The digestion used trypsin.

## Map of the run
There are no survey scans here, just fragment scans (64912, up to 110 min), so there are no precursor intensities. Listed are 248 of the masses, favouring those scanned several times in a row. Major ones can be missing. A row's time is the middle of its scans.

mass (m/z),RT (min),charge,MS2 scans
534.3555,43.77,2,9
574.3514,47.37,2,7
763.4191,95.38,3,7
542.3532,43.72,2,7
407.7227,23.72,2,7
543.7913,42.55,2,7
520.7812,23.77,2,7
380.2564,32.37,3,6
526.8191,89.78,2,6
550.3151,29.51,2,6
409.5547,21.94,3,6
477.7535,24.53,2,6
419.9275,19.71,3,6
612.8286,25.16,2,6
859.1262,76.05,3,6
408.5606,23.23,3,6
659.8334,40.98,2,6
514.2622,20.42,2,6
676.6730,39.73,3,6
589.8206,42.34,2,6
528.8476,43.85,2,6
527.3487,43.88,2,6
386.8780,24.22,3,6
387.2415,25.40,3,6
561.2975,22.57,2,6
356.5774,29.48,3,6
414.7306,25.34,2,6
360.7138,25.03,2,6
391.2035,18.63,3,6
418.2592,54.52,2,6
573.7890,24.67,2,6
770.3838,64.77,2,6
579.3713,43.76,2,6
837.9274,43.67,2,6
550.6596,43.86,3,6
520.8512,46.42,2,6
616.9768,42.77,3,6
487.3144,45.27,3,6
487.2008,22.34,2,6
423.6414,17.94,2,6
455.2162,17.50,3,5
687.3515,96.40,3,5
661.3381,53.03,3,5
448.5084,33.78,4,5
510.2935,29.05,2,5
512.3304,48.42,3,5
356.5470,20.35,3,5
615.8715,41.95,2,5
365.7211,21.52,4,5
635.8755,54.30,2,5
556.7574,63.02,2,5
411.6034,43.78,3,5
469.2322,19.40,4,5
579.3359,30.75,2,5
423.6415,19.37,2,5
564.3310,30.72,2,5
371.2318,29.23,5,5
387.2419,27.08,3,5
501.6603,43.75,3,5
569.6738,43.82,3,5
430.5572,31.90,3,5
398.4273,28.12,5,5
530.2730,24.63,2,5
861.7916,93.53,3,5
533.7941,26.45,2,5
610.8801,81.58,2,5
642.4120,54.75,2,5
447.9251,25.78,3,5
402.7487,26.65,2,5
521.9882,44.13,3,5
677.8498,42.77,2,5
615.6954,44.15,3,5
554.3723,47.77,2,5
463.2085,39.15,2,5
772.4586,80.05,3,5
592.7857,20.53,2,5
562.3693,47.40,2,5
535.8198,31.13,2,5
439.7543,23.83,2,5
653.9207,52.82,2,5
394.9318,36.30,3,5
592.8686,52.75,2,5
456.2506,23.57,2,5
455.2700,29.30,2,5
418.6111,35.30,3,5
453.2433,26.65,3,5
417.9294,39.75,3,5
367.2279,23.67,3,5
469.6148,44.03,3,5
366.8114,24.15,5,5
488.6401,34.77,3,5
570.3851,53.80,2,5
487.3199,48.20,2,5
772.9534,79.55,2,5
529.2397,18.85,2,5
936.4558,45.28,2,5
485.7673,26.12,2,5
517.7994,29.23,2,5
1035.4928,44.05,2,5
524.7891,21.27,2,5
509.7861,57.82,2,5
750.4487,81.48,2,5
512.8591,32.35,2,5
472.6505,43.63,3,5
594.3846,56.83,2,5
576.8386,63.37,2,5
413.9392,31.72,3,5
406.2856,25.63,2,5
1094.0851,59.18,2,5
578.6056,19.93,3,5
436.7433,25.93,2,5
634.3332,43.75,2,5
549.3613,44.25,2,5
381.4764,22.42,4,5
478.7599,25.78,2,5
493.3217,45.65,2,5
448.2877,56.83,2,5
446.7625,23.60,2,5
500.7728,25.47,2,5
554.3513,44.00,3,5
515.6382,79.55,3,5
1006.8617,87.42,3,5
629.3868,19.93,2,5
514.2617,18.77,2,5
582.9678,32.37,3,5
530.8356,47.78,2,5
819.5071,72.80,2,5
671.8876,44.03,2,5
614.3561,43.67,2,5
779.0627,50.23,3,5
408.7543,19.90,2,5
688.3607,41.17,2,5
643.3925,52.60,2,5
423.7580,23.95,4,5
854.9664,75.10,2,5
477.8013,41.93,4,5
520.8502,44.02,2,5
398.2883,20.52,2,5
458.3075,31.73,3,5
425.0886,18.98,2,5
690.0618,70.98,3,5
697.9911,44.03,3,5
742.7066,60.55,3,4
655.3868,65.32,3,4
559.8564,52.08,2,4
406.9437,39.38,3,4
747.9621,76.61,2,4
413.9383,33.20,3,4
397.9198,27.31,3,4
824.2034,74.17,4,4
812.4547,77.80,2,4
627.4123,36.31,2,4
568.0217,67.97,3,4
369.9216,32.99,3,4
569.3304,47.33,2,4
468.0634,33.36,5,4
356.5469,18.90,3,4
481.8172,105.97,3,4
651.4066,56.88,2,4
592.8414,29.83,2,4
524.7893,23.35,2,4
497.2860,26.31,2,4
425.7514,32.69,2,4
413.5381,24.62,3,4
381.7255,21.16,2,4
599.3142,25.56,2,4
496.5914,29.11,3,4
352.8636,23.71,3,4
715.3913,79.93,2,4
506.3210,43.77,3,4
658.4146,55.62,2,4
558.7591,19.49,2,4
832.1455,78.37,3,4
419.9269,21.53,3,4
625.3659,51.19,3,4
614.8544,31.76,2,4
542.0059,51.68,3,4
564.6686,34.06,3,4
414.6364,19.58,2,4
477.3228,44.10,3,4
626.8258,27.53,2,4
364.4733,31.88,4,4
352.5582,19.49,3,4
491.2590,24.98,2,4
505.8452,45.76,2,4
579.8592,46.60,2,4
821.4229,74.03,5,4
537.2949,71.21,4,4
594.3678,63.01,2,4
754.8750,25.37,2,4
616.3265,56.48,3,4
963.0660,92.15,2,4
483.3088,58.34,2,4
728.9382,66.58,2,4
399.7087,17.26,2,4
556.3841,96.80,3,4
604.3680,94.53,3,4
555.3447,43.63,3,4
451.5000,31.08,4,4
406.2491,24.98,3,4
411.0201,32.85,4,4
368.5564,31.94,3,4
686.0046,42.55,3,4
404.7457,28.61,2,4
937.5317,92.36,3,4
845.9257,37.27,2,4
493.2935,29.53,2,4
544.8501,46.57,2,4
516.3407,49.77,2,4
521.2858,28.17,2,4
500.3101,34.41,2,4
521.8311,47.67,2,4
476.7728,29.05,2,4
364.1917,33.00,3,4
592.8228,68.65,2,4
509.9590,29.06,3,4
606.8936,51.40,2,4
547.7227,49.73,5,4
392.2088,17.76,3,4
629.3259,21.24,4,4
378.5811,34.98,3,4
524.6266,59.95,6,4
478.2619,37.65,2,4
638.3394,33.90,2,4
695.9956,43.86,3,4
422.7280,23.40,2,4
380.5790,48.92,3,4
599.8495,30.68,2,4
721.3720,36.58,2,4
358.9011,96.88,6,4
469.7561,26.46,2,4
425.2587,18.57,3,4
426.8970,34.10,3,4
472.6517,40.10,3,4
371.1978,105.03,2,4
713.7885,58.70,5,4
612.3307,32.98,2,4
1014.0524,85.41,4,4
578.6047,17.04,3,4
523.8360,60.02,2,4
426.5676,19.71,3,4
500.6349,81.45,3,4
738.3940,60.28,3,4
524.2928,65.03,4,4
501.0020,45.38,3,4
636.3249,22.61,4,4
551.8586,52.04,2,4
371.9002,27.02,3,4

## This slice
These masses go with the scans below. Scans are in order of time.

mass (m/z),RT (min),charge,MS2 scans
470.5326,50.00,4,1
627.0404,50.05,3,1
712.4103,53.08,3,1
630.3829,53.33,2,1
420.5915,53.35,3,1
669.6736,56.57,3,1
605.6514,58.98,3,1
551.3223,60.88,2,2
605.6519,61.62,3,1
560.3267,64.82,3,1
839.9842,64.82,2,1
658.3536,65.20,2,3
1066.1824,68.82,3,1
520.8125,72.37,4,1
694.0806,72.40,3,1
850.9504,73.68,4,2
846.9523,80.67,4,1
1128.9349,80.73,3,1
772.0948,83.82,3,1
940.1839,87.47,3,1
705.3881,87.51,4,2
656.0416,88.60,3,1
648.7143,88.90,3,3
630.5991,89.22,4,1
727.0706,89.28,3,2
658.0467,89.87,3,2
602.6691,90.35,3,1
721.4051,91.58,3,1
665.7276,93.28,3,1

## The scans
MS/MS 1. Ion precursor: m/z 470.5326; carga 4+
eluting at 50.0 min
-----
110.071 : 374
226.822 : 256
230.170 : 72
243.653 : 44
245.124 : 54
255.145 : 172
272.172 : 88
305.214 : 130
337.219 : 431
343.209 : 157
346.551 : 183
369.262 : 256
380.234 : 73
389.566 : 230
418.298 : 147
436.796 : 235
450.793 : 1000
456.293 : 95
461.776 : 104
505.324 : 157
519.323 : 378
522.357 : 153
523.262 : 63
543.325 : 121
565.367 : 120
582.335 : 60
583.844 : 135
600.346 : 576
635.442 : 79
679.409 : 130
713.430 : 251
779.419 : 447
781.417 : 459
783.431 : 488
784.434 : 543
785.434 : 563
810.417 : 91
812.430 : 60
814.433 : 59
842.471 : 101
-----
Rank 1: (+304.21)-K(+304.21)YHELGSLAPR, 0.99
Fragment ions: 272.172 (y2 +PR) | 343.209 (y3 +A) | 456.293 (y4 +L) | 543.325 (y5 +S) | 600.346 (y6 +G) | 713.430 (y7 +L) | 842.471 (y8 +E) | 369.262 (b1^2 +(+304.21)-K(+304.21)) | 450.793 (b2^2 +Y) | 519.323 (b3^2 +H) | 346.551 (b3^3) | 583.844 (b4^2 +E) | 389.566 (b4^3) | 255.145 (y2-NH3) | 582.335 (y6-H2O) | 110.071 (imm(H)) | 305.214 (cleaved tag)

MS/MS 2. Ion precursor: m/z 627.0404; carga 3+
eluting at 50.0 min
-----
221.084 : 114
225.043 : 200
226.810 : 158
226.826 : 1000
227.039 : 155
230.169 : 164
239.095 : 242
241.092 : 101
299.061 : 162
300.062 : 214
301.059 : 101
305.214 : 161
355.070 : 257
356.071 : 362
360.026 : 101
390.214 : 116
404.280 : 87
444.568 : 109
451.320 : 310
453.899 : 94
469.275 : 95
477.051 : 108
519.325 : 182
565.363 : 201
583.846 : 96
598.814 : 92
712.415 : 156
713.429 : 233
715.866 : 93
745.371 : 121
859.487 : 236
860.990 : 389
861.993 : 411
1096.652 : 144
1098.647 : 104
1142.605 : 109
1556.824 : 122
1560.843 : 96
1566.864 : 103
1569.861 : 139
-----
The same neutral mass as scan 1, at another charge and at about the same time. The peaks in common include scan 1's b3^2, b4^2 and y7.
Rank 1: (+304.21)-K(+304.21)YHELGSLAPR, 0.90
Fragment ions: 713.429 (y7) | 1142.605 (y10 +YHE) | 519.325 (b3^2 +(+304.21)-K(+304.21)YH) | 583.846 (b4^2 +E) | 712.415 (b7^2 +LGS) | 305.214 (cleaved tag)

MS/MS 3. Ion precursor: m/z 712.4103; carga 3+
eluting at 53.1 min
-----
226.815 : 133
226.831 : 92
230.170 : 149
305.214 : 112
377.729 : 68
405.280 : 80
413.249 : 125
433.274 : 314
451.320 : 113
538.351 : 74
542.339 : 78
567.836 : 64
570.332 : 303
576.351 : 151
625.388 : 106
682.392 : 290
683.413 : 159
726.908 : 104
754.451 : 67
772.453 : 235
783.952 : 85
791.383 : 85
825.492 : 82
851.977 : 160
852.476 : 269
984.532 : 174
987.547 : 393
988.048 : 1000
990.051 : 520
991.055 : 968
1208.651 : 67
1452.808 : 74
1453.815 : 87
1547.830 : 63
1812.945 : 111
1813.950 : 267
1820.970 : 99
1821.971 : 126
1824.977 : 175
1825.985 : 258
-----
Rank 1: (+304.21)-QHIAALGRPDFSSK(+304.21), 0.99
Fragment ions: 451.320 (y1 +K(+304.21)) | 538.351 (y2 +S) | 625.388 (y3 +S) | 772.453 (y4 +F) | 984.532 (y6 +PD) | 1452.808 (y11) | 726.908 (y11^2) | 851.977 (y13^2 +HI) | 433.274 (b1 +(+304.21)-Q) | 570.332 (b2 +H) | 683.413 (b3 +I) | 754.451 (b4 +A) | 377.729 (b4^2) | 825.492 (b5 +A) | 413.249 (b5^2) | 576.351 (b8^2 +LGR) | 682.392 (b10^2 +PD) | 567.836 (b8-NH3^2) | 405.280 (a1) | 542.339 (a2) | 305.214 (cleaved tag) | 852.476 (y13^2 iso1) | 1453.815 (y11 iso1)

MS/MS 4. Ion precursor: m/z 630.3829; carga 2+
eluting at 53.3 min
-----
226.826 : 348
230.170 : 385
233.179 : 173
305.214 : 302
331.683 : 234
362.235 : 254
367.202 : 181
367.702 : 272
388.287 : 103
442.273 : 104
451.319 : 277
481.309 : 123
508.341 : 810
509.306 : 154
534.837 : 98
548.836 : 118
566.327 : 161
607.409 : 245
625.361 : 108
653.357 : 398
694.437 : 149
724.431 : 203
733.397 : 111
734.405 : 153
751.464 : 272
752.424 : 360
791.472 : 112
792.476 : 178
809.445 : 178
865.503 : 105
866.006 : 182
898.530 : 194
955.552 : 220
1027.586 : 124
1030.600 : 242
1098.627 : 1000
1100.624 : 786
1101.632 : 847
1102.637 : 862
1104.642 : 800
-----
Rank 1: (+304.21)-GFGSVGK(+304.21), 0.99
Fragment ions: 451.319 (y1 +K(+304.21)) | 508.341 (y2 +G) | 607.409 (y3 +V) | 694.437 (y4 +S) | 751.464 (y5 +G) | 898.530 (y6 +F) | 362.235 (b1 +(+304.21)-G) | 509.306 (b2 +F) | 566.327 (b3 +G) | 653.357 (b4 +S) | 752.424 (b5 +V) | 809.445 (b6 +G) | 481.309 (a2) | 625.361 (a4) | 724.431 (a5) | 305.214 (cleaved tag)

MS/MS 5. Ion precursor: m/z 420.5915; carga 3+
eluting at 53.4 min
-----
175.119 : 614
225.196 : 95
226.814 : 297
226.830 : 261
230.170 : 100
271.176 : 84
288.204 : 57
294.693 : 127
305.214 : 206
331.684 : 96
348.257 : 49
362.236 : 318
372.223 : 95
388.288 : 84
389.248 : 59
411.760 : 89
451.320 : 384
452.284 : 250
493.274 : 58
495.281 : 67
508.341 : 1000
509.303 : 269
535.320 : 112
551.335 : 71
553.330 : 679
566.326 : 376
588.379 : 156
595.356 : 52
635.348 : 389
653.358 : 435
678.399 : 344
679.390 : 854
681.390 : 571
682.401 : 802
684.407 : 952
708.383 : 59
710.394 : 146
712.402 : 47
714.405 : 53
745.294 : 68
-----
The same neutral mass as scan 4, in a different charge state and at about the same time. Recurring here: scan 4's b1, b2, b3, b4, y1 and y2.
Rank 1: (+304.21)-GFGSVGK(+304.21), 0.98
Fragment ions: 451.320 (y1 +K(+304.21)) | 508.341 (y2 +G) | 362.236 (b1 +(+304.21)-G) | 509.303 (b2 +F) | 566.326 (b3 +G) | 653.358 (b4 +S) | 635.348 (b4-H2O) | 305.214 (cleaved tag)

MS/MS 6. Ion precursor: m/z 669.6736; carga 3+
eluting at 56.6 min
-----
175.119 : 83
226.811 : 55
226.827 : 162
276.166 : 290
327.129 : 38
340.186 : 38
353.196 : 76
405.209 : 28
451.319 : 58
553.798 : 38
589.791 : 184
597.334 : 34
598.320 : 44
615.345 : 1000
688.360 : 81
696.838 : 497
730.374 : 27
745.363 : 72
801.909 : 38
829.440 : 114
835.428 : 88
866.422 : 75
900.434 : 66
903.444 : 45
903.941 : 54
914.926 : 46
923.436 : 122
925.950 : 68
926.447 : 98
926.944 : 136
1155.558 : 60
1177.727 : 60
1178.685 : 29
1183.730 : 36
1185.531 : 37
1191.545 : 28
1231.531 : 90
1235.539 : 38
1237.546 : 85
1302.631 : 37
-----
Rank 1: (+304.21)-S(+27.99)ERFPNDVDPIETR, 0.85
Fragment ions: 175.119 (y1 +R) | 276.166 (y2 +T) | 405.209 (y3 +E) | 615.345 (y5 +PI) | 730.374 (y6 +D) | 829.440 (y7 +V) | 1155.558 (y10 +PND) | 1302.631 (y11 +F) | 353.196 (b3^2 +(+304.21)-S(+27.99)ER) | 589.791 (b7^2) | 696.838 (b9^2 +VD) | 745.363 (b10^2 +P) | 801.909 (b11^2 +I) | 866.422 (b12^2 +E) | 597.334 (y5-H2O) | 598.320 (y5-NH3) | 688.360 (b3-NH3) | 835.428 (b4-NH3) | 327.129 (int(PND)) | 340.186 (int(PIE))

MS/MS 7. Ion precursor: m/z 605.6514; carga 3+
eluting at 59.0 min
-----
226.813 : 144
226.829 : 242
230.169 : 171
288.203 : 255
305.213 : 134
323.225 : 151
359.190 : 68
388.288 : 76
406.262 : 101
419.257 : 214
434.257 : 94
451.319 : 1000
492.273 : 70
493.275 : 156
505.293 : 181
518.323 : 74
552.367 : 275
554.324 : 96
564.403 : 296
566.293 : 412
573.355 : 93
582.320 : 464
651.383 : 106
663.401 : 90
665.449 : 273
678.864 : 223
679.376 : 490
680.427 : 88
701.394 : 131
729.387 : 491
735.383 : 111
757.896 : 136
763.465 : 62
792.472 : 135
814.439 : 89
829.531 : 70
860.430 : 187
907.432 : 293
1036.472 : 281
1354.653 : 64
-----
Rank 1: (+304.21)-NYFMQM(+15.99)QTK(+304.21), 0.98
Fragment ions: 451.319 (y1 +K(+304.21)) | 552.367 (y2 +T) | 680.427 (y3 +Q) | 419.257 (b1 +(+304.21)-N) | 582.320 (b2 +Y) | 729.387 (b3 +F) | 860.430 (b4 +M) | 663.401 (y3-NH3) | 763.465 (y4-CH4SO) | 554.324 (a2) | 701.394 (a3) | 305.213 (cleaved tag)

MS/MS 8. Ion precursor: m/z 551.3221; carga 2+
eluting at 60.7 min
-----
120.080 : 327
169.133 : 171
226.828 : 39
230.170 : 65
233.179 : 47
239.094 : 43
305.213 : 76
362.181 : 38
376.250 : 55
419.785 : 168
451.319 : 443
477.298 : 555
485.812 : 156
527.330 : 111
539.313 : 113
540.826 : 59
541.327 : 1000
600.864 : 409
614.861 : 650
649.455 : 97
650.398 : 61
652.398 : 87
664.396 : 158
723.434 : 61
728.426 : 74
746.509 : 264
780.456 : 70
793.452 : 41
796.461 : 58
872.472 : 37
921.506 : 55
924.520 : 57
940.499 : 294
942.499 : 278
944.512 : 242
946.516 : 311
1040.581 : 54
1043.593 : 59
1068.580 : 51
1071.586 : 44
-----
Rank 1: (+304.21)-AYIAGFR, 0.90
Fragment ions: 376.250 (b1 +(+304.21)-A) | 539.313 (b2 +Y) | 652.398 (b3 +I) | 723.434 (b4 +A) | 780.456 (b5 +G) | 362.181 (y3-NH3) | 120.080 (imm(F)) | 305.213 (cleaved tag)

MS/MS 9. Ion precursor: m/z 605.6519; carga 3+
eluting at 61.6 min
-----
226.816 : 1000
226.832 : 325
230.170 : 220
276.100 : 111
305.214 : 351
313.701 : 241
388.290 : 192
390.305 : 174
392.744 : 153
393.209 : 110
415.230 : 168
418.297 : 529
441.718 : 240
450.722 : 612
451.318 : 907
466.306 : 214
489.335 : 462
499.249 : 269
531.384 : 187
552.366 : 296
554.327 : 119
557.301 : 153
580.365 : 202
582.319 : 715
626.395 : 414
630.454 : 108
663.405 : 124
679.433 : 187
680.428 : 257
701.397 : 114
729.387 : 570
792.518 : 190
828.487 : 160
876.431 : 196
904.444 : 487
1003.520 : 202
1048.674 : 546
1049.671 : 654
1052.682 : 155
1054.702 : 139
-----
Same precursor as scan 7, but 3 min later. A modification may sit on another residue here, which would move the fragments between the two sites. The peaks in common include that scan's b2, b3, y1, y2 and y3.
Rank 1: (+304.21)-NYFM(+15.99)QMQTK(+304.21), 0.90; (+304.21)-NYFMQM(+15.99)QTK(+304.21), 0.10
The site of the modification is ambiguous.
Fragment ions for the leading candidate: 451.318 (y1 +K(+304.21)) | 552.366 (y2 +T) | 680.428 (y3 +Q) | 582.319 (b2 +(+304.21)-NY) | 729.387 (b3 +F) | 554.327 (a2) | 701.397 (a3) | 305.214 (cleaved tag)

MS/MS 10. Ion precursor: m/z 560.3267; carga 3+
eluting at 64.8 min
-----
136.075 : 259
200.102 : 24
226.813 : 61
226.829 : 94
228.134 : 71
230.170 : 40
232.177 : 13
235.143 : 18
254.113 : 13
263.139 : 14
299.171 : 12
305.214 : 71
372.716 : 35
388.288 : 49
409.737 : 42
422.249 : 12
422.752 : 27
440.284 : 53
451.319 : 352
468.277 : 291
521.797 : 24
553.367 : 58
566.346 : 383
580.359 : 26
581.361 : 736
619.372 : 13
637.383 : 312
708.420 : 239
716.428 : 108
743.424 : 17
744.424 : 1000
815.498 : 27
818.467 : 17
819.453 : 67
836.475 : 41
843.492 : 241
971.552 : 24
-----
Rank 1: (+304.21)-YLYVQAADK(+304.21), 0.99
Fragment ions: 451.319 (y1 +K(+304.21)) | 566.346 (y2 +D) | 637.383 (y3 +A) | 708.420 (y4 +A) | 836.475 (y5 +Q) | 468.277 (b1 +(+304.21)-Y) | 581.361 (b2 +L) | 744.424 (b3 +Y) | 843.492 (b4 +V) | 971.552 (b5 +Q) | 619.372 (y3-H2O) | 818.467 (y5-H2O) | 819.453 (y5-NH3) | 409.737 (y5-H2O^2) | 440.284 (a1) | 553.367 (a2) | 716.428 (a3) | 815.498 (a4) | 200.102 (int(QA)) | 228.134 (int(VQ)) | 235.143 (int(YV-CO)) | 263.139 (int(YV)) | 299.171 (int(VQA)) | 136.075 (imm(Y)) | 305.214 (cleaved tag)

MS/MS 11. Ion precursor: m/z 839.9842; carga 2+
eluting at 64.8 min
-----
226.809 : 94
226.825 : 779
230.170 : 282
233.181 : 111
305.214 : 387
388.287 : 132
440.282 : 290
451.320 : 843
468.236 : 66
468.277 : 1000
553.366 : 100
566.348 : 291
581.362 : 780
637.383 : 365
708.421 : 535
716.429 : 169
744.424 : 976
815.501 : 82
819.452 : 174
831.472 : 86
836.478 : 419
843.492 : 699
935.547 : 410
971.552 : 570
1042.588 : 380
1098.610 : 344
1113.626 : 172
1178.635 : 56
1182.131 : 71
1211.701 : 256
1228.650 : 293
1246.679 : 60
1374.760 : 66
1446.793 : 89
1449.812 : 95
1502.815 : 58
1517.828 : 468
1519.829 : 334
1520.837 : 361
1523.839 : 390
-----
The same neutral mass as scan 10, at another charge and at about the same time. Recurring here: scan 10's b3, b4, b5, y1, y2, y3, y4 and y5.
Rank 1: (+304.21)-YLYVQAADK(+304.21), 0.99
Fragment ions: 451.320 (y1 +K(+304.21)) | 566.348 (y2 +D) | 637.383 (y3 +A) | 708.421 (y4 +A) | 836.478 (y5 +Q) | 935.547 (y6 +V) | 1098.610 (y7 +Y) | 1211.701 (y8 +L) | 468.277 (b1 +(+304.21)-Y) | 581.362 (b2 +L) | 744.424 (b3 +Y) | 843.492 (b4 +V) | 971.552 (b5 +Q) | 1042.588 (b6 +A) | 1113.626 (b7 +A) | 1228.650 (b8 +D) | 819.452 (y5-NH3) | 440.282 (a1) | 553.366 (a2) | 716.429 (a3) | 815.501 (a4) | 831.472 (p-NH3^2) | 305.214 (cleaved tag)

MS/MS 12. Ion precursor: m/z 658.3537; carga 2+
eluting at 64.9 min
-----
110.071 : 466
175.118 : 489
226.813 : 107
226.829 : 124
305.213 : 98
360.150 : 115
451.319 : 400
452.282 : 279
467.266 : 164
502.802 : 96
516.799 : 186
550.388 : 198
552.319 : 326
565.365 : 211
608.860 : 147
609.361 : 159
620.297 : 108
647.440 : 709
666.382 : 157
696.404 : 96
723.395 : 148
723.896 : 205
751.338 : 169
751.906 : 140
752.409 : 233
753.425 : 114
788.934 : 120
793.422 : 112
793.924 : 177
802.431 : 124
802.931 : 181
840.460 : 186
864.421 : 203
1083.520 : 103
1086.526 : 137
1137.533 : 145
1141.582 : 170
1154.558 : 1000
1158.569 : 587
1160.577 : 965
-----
Rank 1: (+304.21)-FIMGSVSDR, 0.99
Fragment ions: 175.118 (y1 +R) | 620.297 (y6) | 751.338 (y7 +M) | 864.421 (y8 +I) | 452.282 (b1 +(+304.21)-F) | 565.365 (b2 +I) | 696.404 (b3 +M) | 753.425 (b4 +G) | 840.460 (b5 +S) | 1141.582 (b8 +VSD) | 360.150 (y3-NH3) | 305.213 (cleaved tag)

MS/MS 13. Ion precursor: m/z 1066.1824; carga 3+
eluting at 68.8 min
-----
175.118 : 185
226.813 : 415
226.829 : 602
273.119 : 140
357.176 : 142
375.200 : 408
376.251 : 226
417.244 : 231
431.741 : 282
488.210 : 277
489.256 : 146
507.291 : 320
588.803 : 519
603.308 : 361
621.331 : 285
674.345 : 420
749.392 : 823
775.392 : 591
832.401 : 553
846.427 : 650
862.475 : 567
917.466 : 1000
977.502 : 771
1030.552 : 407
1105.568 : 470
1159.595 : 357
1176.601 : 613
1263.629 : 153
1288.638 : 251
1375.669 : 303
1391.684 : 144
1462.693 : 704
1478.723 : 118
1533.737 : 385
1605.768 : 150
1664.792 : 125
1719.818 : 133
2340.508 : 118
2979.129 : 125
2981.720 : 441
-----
Rank 1: (+304.21)-AMNQLDQASQSNAASSEEIAATAGEIER, 0.99
Fragment ions: 175.118 (y1 +R) | 417.244 (y3 +IE) | 603.308 (y5 +GE) | 674.345 (y6 +A) | 775.392 (y7 +T) | 846.427 (y8 +A) | 917.466 (y9 +A) | 1030.552 (y10 +I) | 1159.595 (y11 +E) | 1288.638 (y12 +E) | 1375.669 (y13 +S) | 1462.693 (y14 +S) | 1533.737 (y15 +A) | 376.251 (b1 +(+304.21)-A) | 507.291 (b2 +M) | 621.331 (b3 +N) | 749.392 (b4 +Q) | 862.475 (b5 +L) | 977.502 (b6 +D) | 1105.568 (b7 +Q) | 1176.601 (b8 +A) | 1263.629 (b9 +S) | 1391.684 (b10 +Q) | 1478.723 (b11 +S) | 273.119 (int(SNA)) | 357.176 (int(QLD))

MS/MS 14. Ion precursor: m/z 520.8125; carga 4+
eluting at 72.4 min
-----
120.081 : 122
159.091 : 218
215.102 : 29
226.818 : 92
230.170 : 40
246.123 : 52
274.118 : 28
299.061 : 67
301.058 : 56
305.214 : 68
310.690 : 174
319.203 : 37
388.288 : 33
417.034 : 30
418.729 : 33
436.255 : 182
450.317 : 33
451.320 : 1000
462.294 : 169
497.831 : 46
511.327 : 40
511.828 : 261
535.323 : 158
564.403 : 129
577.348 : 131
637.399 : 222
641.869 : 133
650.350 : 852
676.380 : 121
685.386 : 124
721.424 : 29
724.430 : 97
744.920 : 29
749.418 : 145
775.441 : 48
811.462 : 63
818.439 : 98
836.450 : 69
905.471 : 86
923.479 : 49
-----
Rank 1: (+304.21)-GK(+304.21)EVMESFIK(+304.21), 0.99
Fragment ions: 451.320 (y1 +K(+304.21)) | 564.403 (y2 +I) | 462.294 (b3^2 +(+304.21)-GK(+304.21)E) | 511.828 (b4^2 +V) | 577.348 (b5^2 +M) | 641.869 (b6^2 +E) | 685.386 (b7^2 +S) | 676.380 (b7-H2O^2) | 120.081 (imm(F)) | 305.214 (cleaved tag)
Likely also present: (+304.21)-MVDVSSWK(+304.21) (3+), giving 535.323 (b2) | 637.399 (y2) | 650.350 (b3) | 724.430 (y3) | 749.418 (b4) | 811.462 (y4) | 836.450 (b5) | 923.479 (b6)

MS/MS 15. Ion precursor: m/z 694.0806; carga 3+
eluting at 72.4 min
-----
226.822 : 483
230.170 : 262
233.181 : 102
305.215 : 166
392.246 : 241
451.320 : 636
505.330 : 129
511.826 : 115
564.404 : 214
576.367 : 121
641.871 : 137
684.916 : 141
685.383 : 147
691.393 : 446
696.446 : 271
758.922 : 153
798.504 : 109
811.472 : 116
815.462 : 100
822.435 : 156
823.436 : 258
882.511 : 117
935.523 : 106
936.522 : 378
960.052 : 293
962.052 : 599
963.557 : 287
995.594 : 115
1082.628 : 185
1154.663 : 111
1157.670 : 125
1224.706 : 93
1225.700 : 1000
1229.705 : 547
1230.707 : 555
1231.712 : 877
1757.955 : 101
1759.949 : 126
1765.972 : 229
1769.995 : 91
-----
Same neutral mass as scan 14, at another charge and at about the same time. Recurring here: scan 14's b4^2, b6^2, b7^2, y1 and y2.
Rank 1: (+304.21)-GK(+304.21)EVMESFIK(+304.21), 0.99
Fragment ions: 451.320 (y1 +K(+304.21)) | 564.404 (y2 +I) | 798.504 (y4 +SF) | 511.826 (b4^2) | 641.871 (b6^2 +ME) | 685.383 (b7^2 +S) | 758.922 (b8^2 +F) | 815.462 (b9^2 +I) | 305.215 (cleaved tag)

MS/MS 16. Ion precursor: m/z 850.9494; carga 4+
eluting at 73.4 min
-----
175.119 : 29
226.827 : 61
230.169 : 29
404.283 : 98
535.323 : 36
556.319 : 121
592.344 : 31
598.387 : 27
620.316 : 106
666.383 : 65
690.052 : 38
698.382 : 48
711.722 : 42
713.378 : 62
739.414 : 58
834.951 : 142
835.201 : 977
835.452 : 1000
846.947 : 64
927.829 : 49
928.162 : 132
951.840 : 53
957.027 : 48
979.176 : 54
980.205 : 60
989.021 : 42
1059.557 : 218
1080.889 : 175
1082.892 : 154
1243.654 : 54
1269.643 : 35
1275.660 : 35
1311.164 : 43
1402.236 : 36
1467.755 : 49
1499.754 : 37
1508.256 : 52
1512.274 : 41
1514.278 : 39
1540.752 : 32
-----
Rank 1: (+304.21)-VMGFIGGTSDRPAPISDK(+304.21)EVDAIM(+15.99)NR, 0.90
Fragment ions: 175.119 (y1 +R) | 620.316 (y5) | 698.382 (y9^2) | 404.283 (b1 +(+304.21)-V) | 535.323 (b2 +M) | 592.344 (b3 +G) | 739.414 (b4 +F) | 1269.643 (b10) | 713.378 (b11^2 +R) | 927.829 (b21^3) | 556.319 (y5-CH4SO) | 666.383 (y9-CH4SO^2) | 846.947 (y12-H2O^2) | 834.951 (p-CH4SO^4) | 928.162 (b21^3 iso1)

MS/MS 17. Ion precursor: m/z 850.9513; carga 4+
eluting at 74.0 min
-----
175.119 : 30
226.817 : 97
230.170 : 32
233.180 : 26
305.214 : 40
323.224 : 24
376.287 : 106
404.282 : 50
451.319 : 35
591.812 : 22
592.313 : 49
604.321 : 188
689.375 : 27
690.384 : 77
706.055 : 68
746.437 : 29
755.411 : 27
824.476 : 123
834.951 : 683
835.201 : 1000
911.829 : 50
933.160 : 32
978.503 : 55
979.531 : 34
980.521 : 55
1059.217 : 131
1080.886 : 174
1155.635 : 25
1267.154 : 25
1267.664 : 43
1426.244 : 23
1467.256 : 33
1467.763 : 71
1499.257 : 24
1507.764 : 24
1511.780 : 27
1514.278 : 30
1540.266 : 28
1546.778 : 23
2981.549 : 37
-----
Rank 1: (+304.21)-VM(+15.99)GFIGGTSDRPAPISDK(+304.21)EVDAIMNR, 0.90
Fragment ions: 175.119 (y1 +R) | 604.321 (y5) | 690.384 (y9^2) | 980.521 (y15^2) | 706.055 (y16^3 +R) | 1267.154 (y21^2) | 1499.257 (y25^2) | 404.282 (b1 +(+304.21)-V) | 755.411 (b4 +M(+15.99)GF) | 933.160 (b21^3) | 1467.256 (y25-CH4SO^2) | 1426.244 (b22-NH3^2) | 376.287 (a1) | 834.951 (p-CH4SO^4) | 305.214 (cleaved tag) | 835.201 (p-CH4SO^4 iso1) | 1267.664 (y21^2 iso1) | 1467.763 (y25-CH4SO^2 iso1)

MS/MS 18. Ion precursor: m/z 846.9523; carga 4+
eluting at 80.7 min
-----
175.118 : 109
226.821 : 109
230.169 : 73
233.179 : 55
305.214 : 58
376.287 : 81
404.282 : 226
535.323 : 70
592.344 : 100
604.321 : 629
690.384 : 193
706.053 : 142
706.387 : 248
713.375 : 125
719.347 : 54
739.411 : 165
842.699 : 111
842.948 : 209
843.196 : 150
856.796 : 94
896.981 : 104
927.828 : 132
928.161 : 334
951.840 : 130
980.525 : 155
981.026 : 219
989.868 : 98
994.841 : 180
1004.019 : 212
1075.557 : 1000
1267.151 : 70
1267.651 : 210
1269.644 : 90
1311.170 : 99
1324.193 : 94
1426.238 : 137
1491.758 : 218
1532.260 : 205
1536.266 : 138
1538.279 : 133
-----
Against scan 16, this peptide measures about 15.99 Da lighter. Shared peaks include that scan's b1, b2, b3, b4, b10, b11^2, b21^3 and y1. Moved by the same mass, divided by the ion's charge: scan 16's y5 to 604.321, y9^2 to 690.384.
Rank 1: (+304.21)-VMGFIGGTSDRPAPISDK(+304.21)EVDAIMNR, 0.90
Fragment ions: 175.118 (y1 +R) | 604.321 (y5) | 719.347 (y6 +D) | 690.384 (y9^2 +K(+304.21)EV) | 980.525 (y15^2) | 706.053 (y16^3 +R) | 1267.151 (y21^2) | 404.282 (b1 +(+304.21)-V) | 535.323 (b2 +M) | 592.344 (b3 +G) | 739.411 (b4 +F) | 1269.644 (b10) | 713.375 (b11^2 +R) | 927.828 (b21^3) | 376.287 (a1) | 842.699 (p-NH3^4) | 305.214 (cleaved tag) | 706.387 (y16^3 iso1) | 842.948 (p-NH3^4 iso1) | 843.196 (p-NH3^4 iso2) | 928.161 (b21^3 iso1) | 981.026 (y15^2 iso1)

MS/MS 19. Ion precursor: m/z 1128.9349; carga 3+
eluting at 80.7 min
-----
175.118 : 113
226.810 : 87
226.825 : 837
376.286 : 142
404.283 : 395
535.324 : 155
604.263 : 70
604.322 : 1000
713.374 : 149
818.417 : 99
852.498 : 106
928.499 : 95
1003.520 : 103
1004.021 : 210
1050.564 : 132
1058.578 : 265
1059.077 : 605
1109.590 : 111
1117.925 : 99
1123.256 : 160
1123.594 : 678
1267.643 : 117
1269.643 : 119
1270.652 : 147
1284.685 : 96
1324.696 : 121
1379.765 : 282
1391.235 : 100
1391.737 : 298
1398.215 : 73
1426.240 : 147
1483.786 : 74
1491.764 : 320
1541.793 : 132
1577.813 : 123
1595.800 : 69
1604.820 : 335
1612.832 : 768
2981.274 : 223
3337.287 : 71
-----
Same neutral mass as scan 18, at another charge and at about the same time. The peaks in common include that scan's b1, b2, b10, b11^2, y1 and y5.
Rank 1: (+304.21)-VMGFIGGTSDRPAPISDK(+304.21)EVDAIMNR, 0.90
Fragment ions: 175.118 (y1 +R) | 604.322 (y5) | 818.417 (y7 +VD) | 1379.765 (y9 +K(+304.21)E) | 1058.578 (y16^2) | 404.283 (b1 +(+304.21)-V) | 535.324 (b2 +M) | 852.498 (b5 +GFI) | 1269.643 (b10) | 713.374 (b11^2 +R) | 1003.520 (b17^2) | 1391.235 (b21^2) | 376.286 (a1) | 1123.256 (p-NH3^3) | 1004.021 (b17^2 iso1) | 1059.077 (y16^2 iso1) | 1270.652 (b10 iso1) | 1391.737 (b21^2 iso1)

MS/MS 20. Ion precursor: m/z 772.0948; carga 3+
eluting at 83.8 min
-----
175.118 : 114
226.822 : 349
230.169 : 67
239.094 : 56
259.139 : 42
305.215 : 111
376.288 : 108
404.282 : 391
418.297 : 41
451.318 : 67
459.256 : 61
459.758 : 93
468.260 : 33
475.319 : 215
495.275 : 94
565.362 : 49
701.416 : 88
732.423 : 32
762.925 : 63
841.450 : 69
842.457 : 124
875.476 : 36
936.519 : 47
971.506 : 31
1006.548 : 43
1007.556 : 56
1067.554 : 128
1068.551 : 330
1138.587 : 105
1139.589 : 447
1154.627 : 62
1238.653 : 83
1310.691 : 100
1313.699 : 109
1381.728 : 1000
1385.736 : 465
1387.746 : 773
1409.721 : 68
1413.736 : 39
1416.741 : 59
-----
Rank 1: (+304.21)-LENAIEFYGAISHNK(+304.21), 0.90
Fragment ions: 451.318 (y1 +K(+304.21)) | 565.362 (y2 +N) | 418.297 (b1 +(+304.21)-L) | 732.423 (b4 +ENA) | 305.215 (cleaved tag)
Likely also present: (+304.21)-VAPEFSAFLTR (2+), giving 175.118 (y1) | 475.319 (b2) | 701.416 (b4) | 841.450 (y7) | 1006.548 (b7) | 1067.554 (y9) | 1138.587 (y10)

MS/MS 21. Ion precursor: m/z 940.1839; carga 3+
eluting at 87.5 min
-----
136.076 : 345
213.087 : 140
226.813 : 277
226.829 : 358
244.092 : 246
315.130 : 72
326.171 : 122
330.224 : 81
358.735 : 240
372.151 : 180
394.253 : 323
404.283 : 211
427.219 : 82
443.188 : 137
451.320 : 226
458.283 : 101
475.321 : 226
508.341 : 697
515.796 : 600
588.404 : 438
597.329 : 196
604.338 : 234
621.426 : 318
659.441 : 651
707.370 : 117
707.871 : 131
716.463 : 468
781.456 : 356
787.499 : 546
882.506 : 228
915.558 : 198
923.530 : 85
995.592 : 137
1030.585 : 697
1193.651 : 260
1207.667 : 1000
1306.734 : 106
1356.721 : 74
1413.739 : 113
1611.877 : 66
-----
Rank 1: (+304.21)-VALAGAQDYYGVVPDLTC(+57.02)LGK(+304.21), 0.99
Fragment ions: 451.320 (y1 +K(+304.21)) | 508.341 (y2 +G) | 621.426 (y3 +L) | 781.456 (y4 +C(+57.02)) | 882.506 (y5 +T) | 995.592 (y6 +L) | 1207.667 (y8 +PD) | 604.338 (y8^2) | 1306.734 (y9 +V) | 404.283 (b1 +(+304.21)-V) | 475.321 (b2 +A) | 588.404 (b3 +L) | 659.441 (b4 +A) | 716.463 (b5 +G) | 787.499 (b6 +A) | 915.558 (b7 +Q) | 1030.585 (b8 +D) | 1193.651 (b9 +Y) | 1356.721 (b10 +Y) | 1413.739 (b11 +G) | 1611.877 (b13 +VV) | 213.087 (int(PD)) | 244.092 (int(QD)) | 315.130 (int(AQD)) | 326.171 (int(PDL)) | 372.151 (int(GAQD)) | 427.219 (int(PDLT)) | 136.076 (imm(Y))

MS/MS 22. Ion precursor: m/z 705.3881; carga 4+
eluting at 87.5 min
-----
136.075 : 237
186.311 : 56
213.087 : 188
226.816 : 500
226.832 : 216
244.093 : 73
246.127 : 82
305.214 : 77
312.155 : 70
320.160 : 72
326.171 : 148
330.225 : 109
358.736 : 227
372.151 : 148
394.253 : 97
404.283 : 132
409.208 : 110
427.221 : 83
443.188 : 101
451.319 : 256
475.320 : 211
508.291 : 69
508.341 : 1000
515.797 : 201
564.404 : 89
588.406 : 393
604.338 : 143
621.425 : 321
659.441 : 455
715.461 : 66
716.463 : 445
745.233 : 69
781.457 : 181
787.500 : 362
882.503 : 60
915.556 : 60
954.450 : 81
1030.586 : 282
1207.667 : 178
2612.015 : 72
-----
The same neutral mass as scan 21, at another charge and at about the same time. Recurring here: that scan's b8, y1, y2, y3, y4, y5, y8 and y8^2.
Rank 1: (+304.21)-VALAGAQDYYGVVPDLTC(+57.02)LGK(+304.21), 0.99
Fragment ions: 451.319 (y1 +K(+304.21)) | 508.341 (y2 +G) | 621.425 (y3 +L) | 781.457 (y4 +C(+57.02)) | 882.503 (y5 +T) | 1207.667 (y8 +PDL) | 604.338 (y8^2) | 404.283 (b1 +(+304.21)-V) | 475.320 (b2 +A) | 588.406 (b3 +L) | 659.441 (b4 +A) | 716.463 (b5 +G) | 787.500 (b6 +A) | 915.556 (b7 +Q) | 1030.586 (b8 +D) | 213.087 (int(PD)) | 244.093 (int(QD)) | 312.155 (int(VPD)) | 320.160 (int(YGV)) | 326.171 (int(PDL)) | 372.151 (int(GAQD)) | 427.221 (int(PDLT)) | 136.075 (imm(Y)) | 305.214 (cleaved tag)

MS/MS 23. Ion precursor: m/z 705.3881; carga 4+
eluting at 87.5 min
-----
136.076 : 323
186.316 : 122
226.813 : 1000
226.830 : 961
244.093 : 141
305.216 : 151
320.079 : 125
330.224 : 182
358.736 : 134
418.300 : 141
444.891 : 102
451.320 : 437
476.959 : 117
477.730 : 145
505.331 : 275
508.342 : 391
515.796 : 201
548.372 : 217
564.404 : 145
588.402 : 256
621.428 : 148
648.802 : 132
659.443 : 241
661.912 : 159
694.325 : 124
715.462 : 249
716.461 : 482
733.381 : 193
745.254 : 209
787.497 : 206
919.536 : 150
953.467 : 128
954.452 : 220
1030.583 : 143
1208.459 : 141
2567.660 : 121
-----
Same precursor as scan 22 and at about the same time. Recurring here: that scan's b3, b4, b5, b6, b8, y1, y2 and y3.
Rank 1: (+304.21)-VALAGAQDYYGVVPDLTC(+57.02)LGK(+304.21), 0.90
Fragment ions: 451.320 (y1 +K(+304.21)) | 508.342 (y2 +G) | 621.428 (y3 +L) | 588.402 (b3 +(+304.21)-VAL) | 659.443 (b4 +A) | 716.461 (b5 +G) | 787.497 (b6 +A) | 1030.583 (b8 +QD) | 136.076 (imm(Y)) | 305.216 (cleaved tag)

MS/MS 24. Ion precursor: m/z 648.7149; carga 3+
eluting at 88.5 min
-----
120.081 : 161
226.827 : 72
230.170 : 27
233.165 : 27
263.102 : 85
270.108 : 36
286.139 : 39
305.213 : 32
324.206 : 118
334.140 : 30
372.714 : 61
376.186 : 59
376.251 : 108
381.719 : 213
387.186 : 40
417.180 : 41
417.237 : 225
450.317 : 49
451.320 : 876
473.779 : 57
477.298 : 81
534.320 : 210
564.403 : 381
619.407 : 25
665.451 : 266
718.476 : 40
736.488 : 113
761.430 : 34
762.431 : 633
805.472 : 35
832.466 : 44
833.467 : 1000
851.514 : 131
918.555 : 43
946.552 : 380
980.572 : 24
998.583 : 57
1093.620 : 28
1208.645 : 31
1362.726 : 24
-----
Rank 1: (+304.21)-ATGLDALFDATIK(+304.21), 0.65; (+304.21)-ATGLDALFDATLK(+304.21), 0.35
I/L variants: identical fragment masses.
Fragment ions for the leading candidate: 451.320 (y1 +K(+304.21)) | 564.403 (y2 +I) | 665.451 (y3 +T) | 736.488 (y4 +A) | 851.514 (y5 +D) | 998.583 (y6 +F) | 376.251 (b1 +(+304.21)-A) | 477.298 (b2 +T) | 534.320 (b3 +G) | 762.431 (b5 +LD) | 833.467 (b6 +A) | 946.552 (b7 +L) | 1093.620 (b8 +F) | 1208.645 (b9 +D) | 718.476 (y4-H2O) | 980.572 (y6-H2O) | 1362.726 (b11-H2O) | 805.472 (a6) | 918.555 (a7) | 263.102 (int(FD)) | 286.139 (int(GLD)) | 334.140 (int(FDA)) | 376.186 (int(LFD)) | 387.186 (int(TGLD)) | 120.081 (imm(F)) | 305.213 (cleaved tag)

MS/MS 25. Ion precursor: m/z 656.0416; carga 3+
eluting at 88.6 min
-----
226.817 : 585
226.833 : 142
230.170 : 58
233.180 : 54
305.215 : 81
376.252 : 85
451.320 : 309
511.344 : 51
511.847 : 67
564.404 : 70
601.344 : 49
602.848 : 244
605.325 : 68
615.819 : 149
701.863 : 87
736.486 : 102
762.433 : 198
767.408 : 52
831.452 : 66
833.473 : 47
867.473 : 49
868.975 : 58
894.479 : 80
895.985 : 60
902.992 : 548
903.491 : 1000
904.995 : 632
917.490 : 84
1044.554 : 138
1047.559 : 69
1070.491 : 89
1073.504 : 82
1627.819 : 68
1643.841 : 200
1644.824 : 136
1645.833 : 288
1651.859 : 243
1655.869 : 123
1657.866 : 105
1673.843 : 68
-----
Rank 1: (+304.21)-ATGLDALFDATIK(+304.21), carrying a sodium ion in place of a proton (+21.982 Da) at an undetermined site, 0.65; (+304.21)-ATGLDALFDATLK(+304.21) and a sodium ion in place of a proton (+21.982 Da), position not fixed by the fragments, 0.25
I/L variants: identical fragment masses.
Fragment ions for the leading candidate: 451.320 (y1 +K(+304.21)) | 564.404 (y2 +I) | 736.486 (y4 +AT) | 602.848 (y8^2) | 376.252 (b1 +(+304.21)-A) | 762.433 (b5) | 833.473 (b6 +A) | 305.215 (cleaved tag)

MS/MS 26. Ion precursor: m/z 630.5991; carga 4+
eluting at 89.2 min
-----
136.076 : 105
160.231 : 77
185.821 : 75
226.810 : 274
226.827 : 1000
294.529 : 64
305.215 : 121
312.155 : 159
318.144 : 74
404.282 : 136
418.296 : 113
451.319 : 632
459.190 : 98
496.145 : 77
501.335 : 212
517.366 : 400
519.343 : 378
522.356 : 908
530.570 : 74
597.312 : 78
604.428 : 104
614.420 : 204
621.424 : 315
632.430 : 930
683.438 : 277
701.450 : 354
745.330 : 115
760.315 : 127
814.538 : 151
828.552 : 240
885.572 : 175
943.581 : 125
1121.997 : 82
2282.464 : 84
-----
Rank 1: (+304.21)-LTIPVDMATEFM(+15.99)TQVAK(+304.21), 0.60; (+304.21)-LTIPVDM(+15.99)ATEFMTQVAK(+304.21), 0.40
The site of the modification is ambiguous.
Fragment ions for the leading candidate: 451.319 (y1 +K(+304.21)) | 522.356 (y2 +A) | 621.424 (y3 +V) | 418.296 (b1 +(+304.21)-L) | 519.343 (b2 +T) | 632.430 (b3 +I) | 828.552 (b5 +PV) | 943.581 (b6 +D) | 501.335 (b2-H2O) | 614.420 (b3-H2O) | 604.428 (a3) | 312.155 (int(PVD)) | 305.215 (cleaved tag)

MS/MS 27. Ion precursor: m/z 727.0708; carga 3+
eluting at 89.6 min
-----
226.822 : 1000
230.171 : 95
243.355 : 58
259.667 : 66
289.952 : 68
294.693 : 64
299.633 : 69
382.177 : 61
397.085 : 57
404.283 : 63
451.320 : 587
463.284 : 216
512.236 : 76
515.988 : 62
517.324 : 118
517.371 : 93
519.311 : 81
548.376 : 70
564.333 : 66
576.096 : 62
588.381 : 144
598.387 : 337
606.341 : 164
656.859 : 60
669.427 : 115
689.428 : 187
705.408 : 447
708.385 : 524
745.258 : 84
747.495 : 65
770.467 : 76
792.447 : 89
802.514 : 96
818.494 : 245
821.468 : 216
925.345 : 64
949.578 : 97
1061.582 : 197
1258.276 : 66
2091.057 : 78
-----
Rank 1: (+304.21)-VDSVLQDISM(+15.99)TAFK(+304.21) selected as M+1, 0.99
Fragment ions: 451.320 (y1 +K(+304.21)) | 598.387 (y2 +F) | 669.427 (y3 +A) | 770.467 (y4 +T) | 404.283 (b1 +(+304.21)-V) | 519.311 (b2 +D) | 606.341 (b3 +S) | 705.408 (b4 +V) | 818.494 (b5 +L) | 1061.582 (b7 +QD)

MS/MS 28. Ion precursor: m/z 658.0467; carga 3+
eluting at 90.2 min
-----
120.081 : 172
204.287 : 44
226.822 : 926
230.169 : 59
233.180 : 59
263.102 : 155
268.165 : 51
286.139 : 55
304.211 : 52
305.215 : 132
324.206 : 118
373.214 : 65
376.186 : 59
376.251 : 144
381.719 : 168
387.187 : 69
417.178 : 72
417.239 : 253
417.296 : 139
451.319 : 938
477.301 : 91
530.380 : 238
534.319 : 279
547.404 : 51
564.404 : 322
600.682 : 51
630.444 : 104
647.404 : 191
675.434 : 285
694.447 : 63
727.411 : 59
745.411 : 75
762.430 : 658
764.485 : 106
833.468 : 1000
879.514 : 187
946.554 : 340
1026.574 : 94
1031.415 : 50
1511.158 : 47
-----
Rank 1: (+304.21)-ATGLDALFDAT(+27.99)IK(+304.21), 0.65; (+304.21)-ATGLDALFDAT(+27.99)LK(+304.21), 0.25
I/L variants: identical fragment masses.
Fragment ions for the leading candidate: 451.319 (y1 +K(+304.21)) | 564.404 (y2 +I) | 764.485 (y4 +AT(+27.99)) | 879.514 (y5 +D) | 1026.574 (y6 +F) | 376.251 (b1 +(+304.21)-A) | 477.301 (b2 +T) | 534.319 (b3 +G) | 647.404 (b4 +L) | 762.430 (b5 +D) | 833.468 (b6 +A) | 946.554 (b7 +L) | 675.434 (y3-H2O) | 263.102 (int(FD)) | 286.139 (int(GLD)) | 376.186 (int(LFD)) | 387.187 (int(TGLD)) | 120.081 (imm(F)) | 305.215 (cleaved tag)

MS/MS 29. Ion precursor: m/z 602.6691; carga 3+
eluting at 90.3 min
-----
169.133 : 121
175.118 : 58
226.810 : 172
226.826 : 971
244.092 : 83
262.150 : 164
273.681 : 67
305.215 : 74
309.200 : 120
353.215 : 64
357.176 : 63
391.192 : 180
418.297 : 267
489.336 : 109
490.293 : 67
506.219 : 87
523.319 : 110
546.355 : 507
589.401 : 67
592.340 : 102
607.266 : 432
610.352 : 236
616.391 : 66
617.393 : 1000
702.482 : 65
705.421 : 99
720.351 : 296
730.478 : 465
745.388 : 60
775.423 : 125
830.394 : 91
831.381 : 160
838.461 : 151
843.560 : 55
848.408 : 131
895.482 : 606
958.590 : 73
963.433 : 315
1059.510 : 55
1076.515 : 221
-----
Rank 1: (+304.21)-IQAILDQLTDESR, 0.99
Fragment ions: 175.118 (y1 +R) | 262.150 (y2 +S) | 391.192 (y3 +E) | 506.219 (y4 +D) | 607.266 (y5 +T) | 720.351 (y6 +L) | 848.408 (y7 +Q) | 963.433 (y8 +D) | 1076.515 (y9 +L) | 418.297 (b1 +(+304.21)-I) | 546.355 (b2 +Q) | 617.393 (b3 +A) | 730.478 (b4 +I) | 843.560 (b5 +L) | 958.590 (b6 +D) | 830.394 (y7-H2O) | 831.381 (y7-NH3) | 589.401 (a3) | 702.482 (a4) | 244.092 (int(DQ)) | 357.176 (int(LDQ)) | 305.215 (cleaved tag)

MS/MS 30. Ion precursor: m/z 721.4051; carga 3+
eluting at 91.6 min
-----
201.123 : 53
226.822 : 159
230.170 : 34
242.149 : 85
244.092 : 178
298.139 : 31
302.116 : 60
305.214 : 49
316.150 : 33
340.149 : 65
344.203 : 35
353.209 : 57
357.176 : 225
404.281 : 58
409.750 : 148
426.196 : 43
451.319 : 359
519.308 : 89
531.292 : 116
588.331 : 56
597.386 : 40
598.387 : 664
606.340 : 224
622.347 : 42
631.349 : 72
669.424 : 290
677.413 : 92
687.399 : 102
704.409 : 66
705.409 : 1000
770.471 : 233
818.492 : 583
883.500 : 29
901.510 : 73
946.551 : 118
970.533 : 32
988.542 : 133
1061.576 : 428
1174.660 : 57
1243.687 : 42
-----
Rank 1: (+304.21)-VDSVLQDISMTAFK(+304.21), 0.99
Fragment ions: 451.319 (y1 +K(+304.21)) | 598.387 (y2 +F) | 669.424 (y3 +A) | 770.471 (y4 +T) | 901.510 (y5 +M) | 988.542 (y6 +S) | 404.281 (b1 +(+304.21)-V) | 519.308 (b2 +D) | 606.340 (b3 +S) | 705.409 (b4 +V) | 818.492 (b5 +L) | 946.551 (b6 +Q) | 1061.576 (b7 +D) | 1174.660 (b8 +I) | 883.500 (y5-H2O) | 970.533 (y6-H2O) | 588.331 (b3-H2O) | 687.399 (b4-H2O) | 1243.687 (b9-H2O) | 677.413 (a4) | 201.123 (int(IS)) | 242.149 (int(LQ)) | 244.092 (int(QD)) | 298.139 (int(DIS-H2O)) | 316.150 (int(DIS)) | 357.176 (int(LQD)) | 305.214 (cleaved tag)

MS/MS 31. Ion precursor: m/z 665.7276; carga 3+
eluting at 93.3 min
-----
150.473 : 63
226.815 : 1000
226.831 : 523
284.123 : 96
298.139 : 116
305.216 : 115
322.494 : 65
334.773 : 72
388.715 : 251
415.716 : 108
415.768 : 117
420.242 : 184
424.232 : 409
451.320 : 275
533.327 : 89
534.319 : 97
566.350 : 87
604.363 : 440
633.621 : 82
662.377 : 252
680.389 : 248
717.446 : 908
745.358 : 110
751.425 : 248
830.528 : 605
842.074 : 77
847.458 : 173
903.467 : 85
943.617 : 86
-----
Rank 1: (+304.21)-N(+0.98)LALLLDSVANDK(+304.21), 0.99
Fragment ions: 451.320 (y1 +K(+304.21)) | 566.350 (y2 +D) | 680.389 (y3 +N) | 751.425 (y4 +A) | 420.242 (b1 +(+304.21)-N(+0.98)) | 533.327 (b2 +L) | 604.363 (b3 +A) | 717.446 (b4 +L) | 830.528 (b5 +L) | 943.617 (b6 +L) | 662.377 (y3-H2O) | 305.216 (cleaved tag)

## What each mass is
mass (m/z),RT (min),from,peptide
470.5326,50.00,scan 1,(+304.21)-K(+304.21)YHELGSLAPR
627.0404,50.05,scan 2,(+304.21)-K(+304.21)YHELGSLAPR
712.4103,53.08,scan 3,(+304.21)-QHIAALGRPDFSSK(+304.21)
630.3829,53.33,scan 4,(+304.21)-GFGSVGK(+304.21)
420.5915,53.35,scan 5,(+304.21)-GFGSVGK(+304.21)
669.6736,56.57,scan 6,(+304.21)-S(+27.99)ERFPNDVDPIETR
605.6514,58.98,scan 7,(+304.21)-NYFMQM(+15.99)QTK(+304.21)
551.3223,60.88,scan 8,(+304.21)-AYIAGFR
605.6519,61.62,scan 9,(+304.21)-NYFM(+15.99)QMQTK(+304.21) (site uncertain)
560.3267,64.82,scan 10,(+304.21)-YLYVQAADK(+304.21)
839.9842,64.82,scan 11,(+304.21)-YLYVQAADK(+304.21)
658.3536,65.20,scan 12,(+304.21)-FIMGSVSDR
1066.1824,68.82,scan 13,(+304.21)-AMNQLDQASQSNAASSEEIAATAGEIER
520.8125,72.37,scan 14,(+304.21)-GK(+304.21)EVMESFIK(+304.21)
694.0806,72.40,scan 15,(+304.21)-GK(+304.21)EVMESFIK(+304.21)
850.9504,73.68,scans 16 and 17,(+304.21)-VMGFIGGTSDRPAPISDK(+304.21)EVDAIM(+15.99)NR
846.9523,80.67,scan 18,(+304.21)-VMGFIGGTSDRPAPISDK(+304.21)EVDAIMNR
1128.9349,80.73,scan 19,(+304.21)-VMGFIGGTSDRPAPISDK(+304.21)EVDAIMNR
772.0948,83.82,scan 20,(+304.21)-LENAIEFYGAISHNK(+304.21)
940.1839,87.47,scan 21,(+304.21)-VALAGAQDYYGVVPDLTC(+57.02)LGK(+304.21)
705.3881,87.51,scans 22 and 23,(+304.21)-VALAGAQDYYGVVPDLTC(+57.02)LGK(+304.21)
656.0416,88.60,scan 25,"(+304.21)-ATGLDALFDATIK(+304.21) and a sodium ion in place of a proton (+21.982 Da), position not fixed by the fragments (I or L uncertain)"
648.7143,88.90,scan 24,(+304.21)-ATGLDALFDATIK(+304.21) (I or L uncertain)
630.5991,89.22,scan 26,(+304.21)-LTIPVDMATEFM(+15.99)TQVAK(+304.21) (site uncertain)
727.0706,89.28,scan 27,(+304.21)-VDSVLQDISM(+15.99)TAFK(+304.21) selected as M+1
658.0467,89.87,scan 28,(+304.21)-ATGLDALFDAT(+27.99)IK(+304.21) (I or L uncertain)
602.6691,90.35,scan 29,(+304.21)-IQAILDQLTDESR
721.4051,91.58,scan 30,(+304.21)-VDSVLQDISMTAFK(+304.21)
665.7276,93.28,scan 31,(+304.21)-N(+0.98)LALLLDSVANDK(+304.21)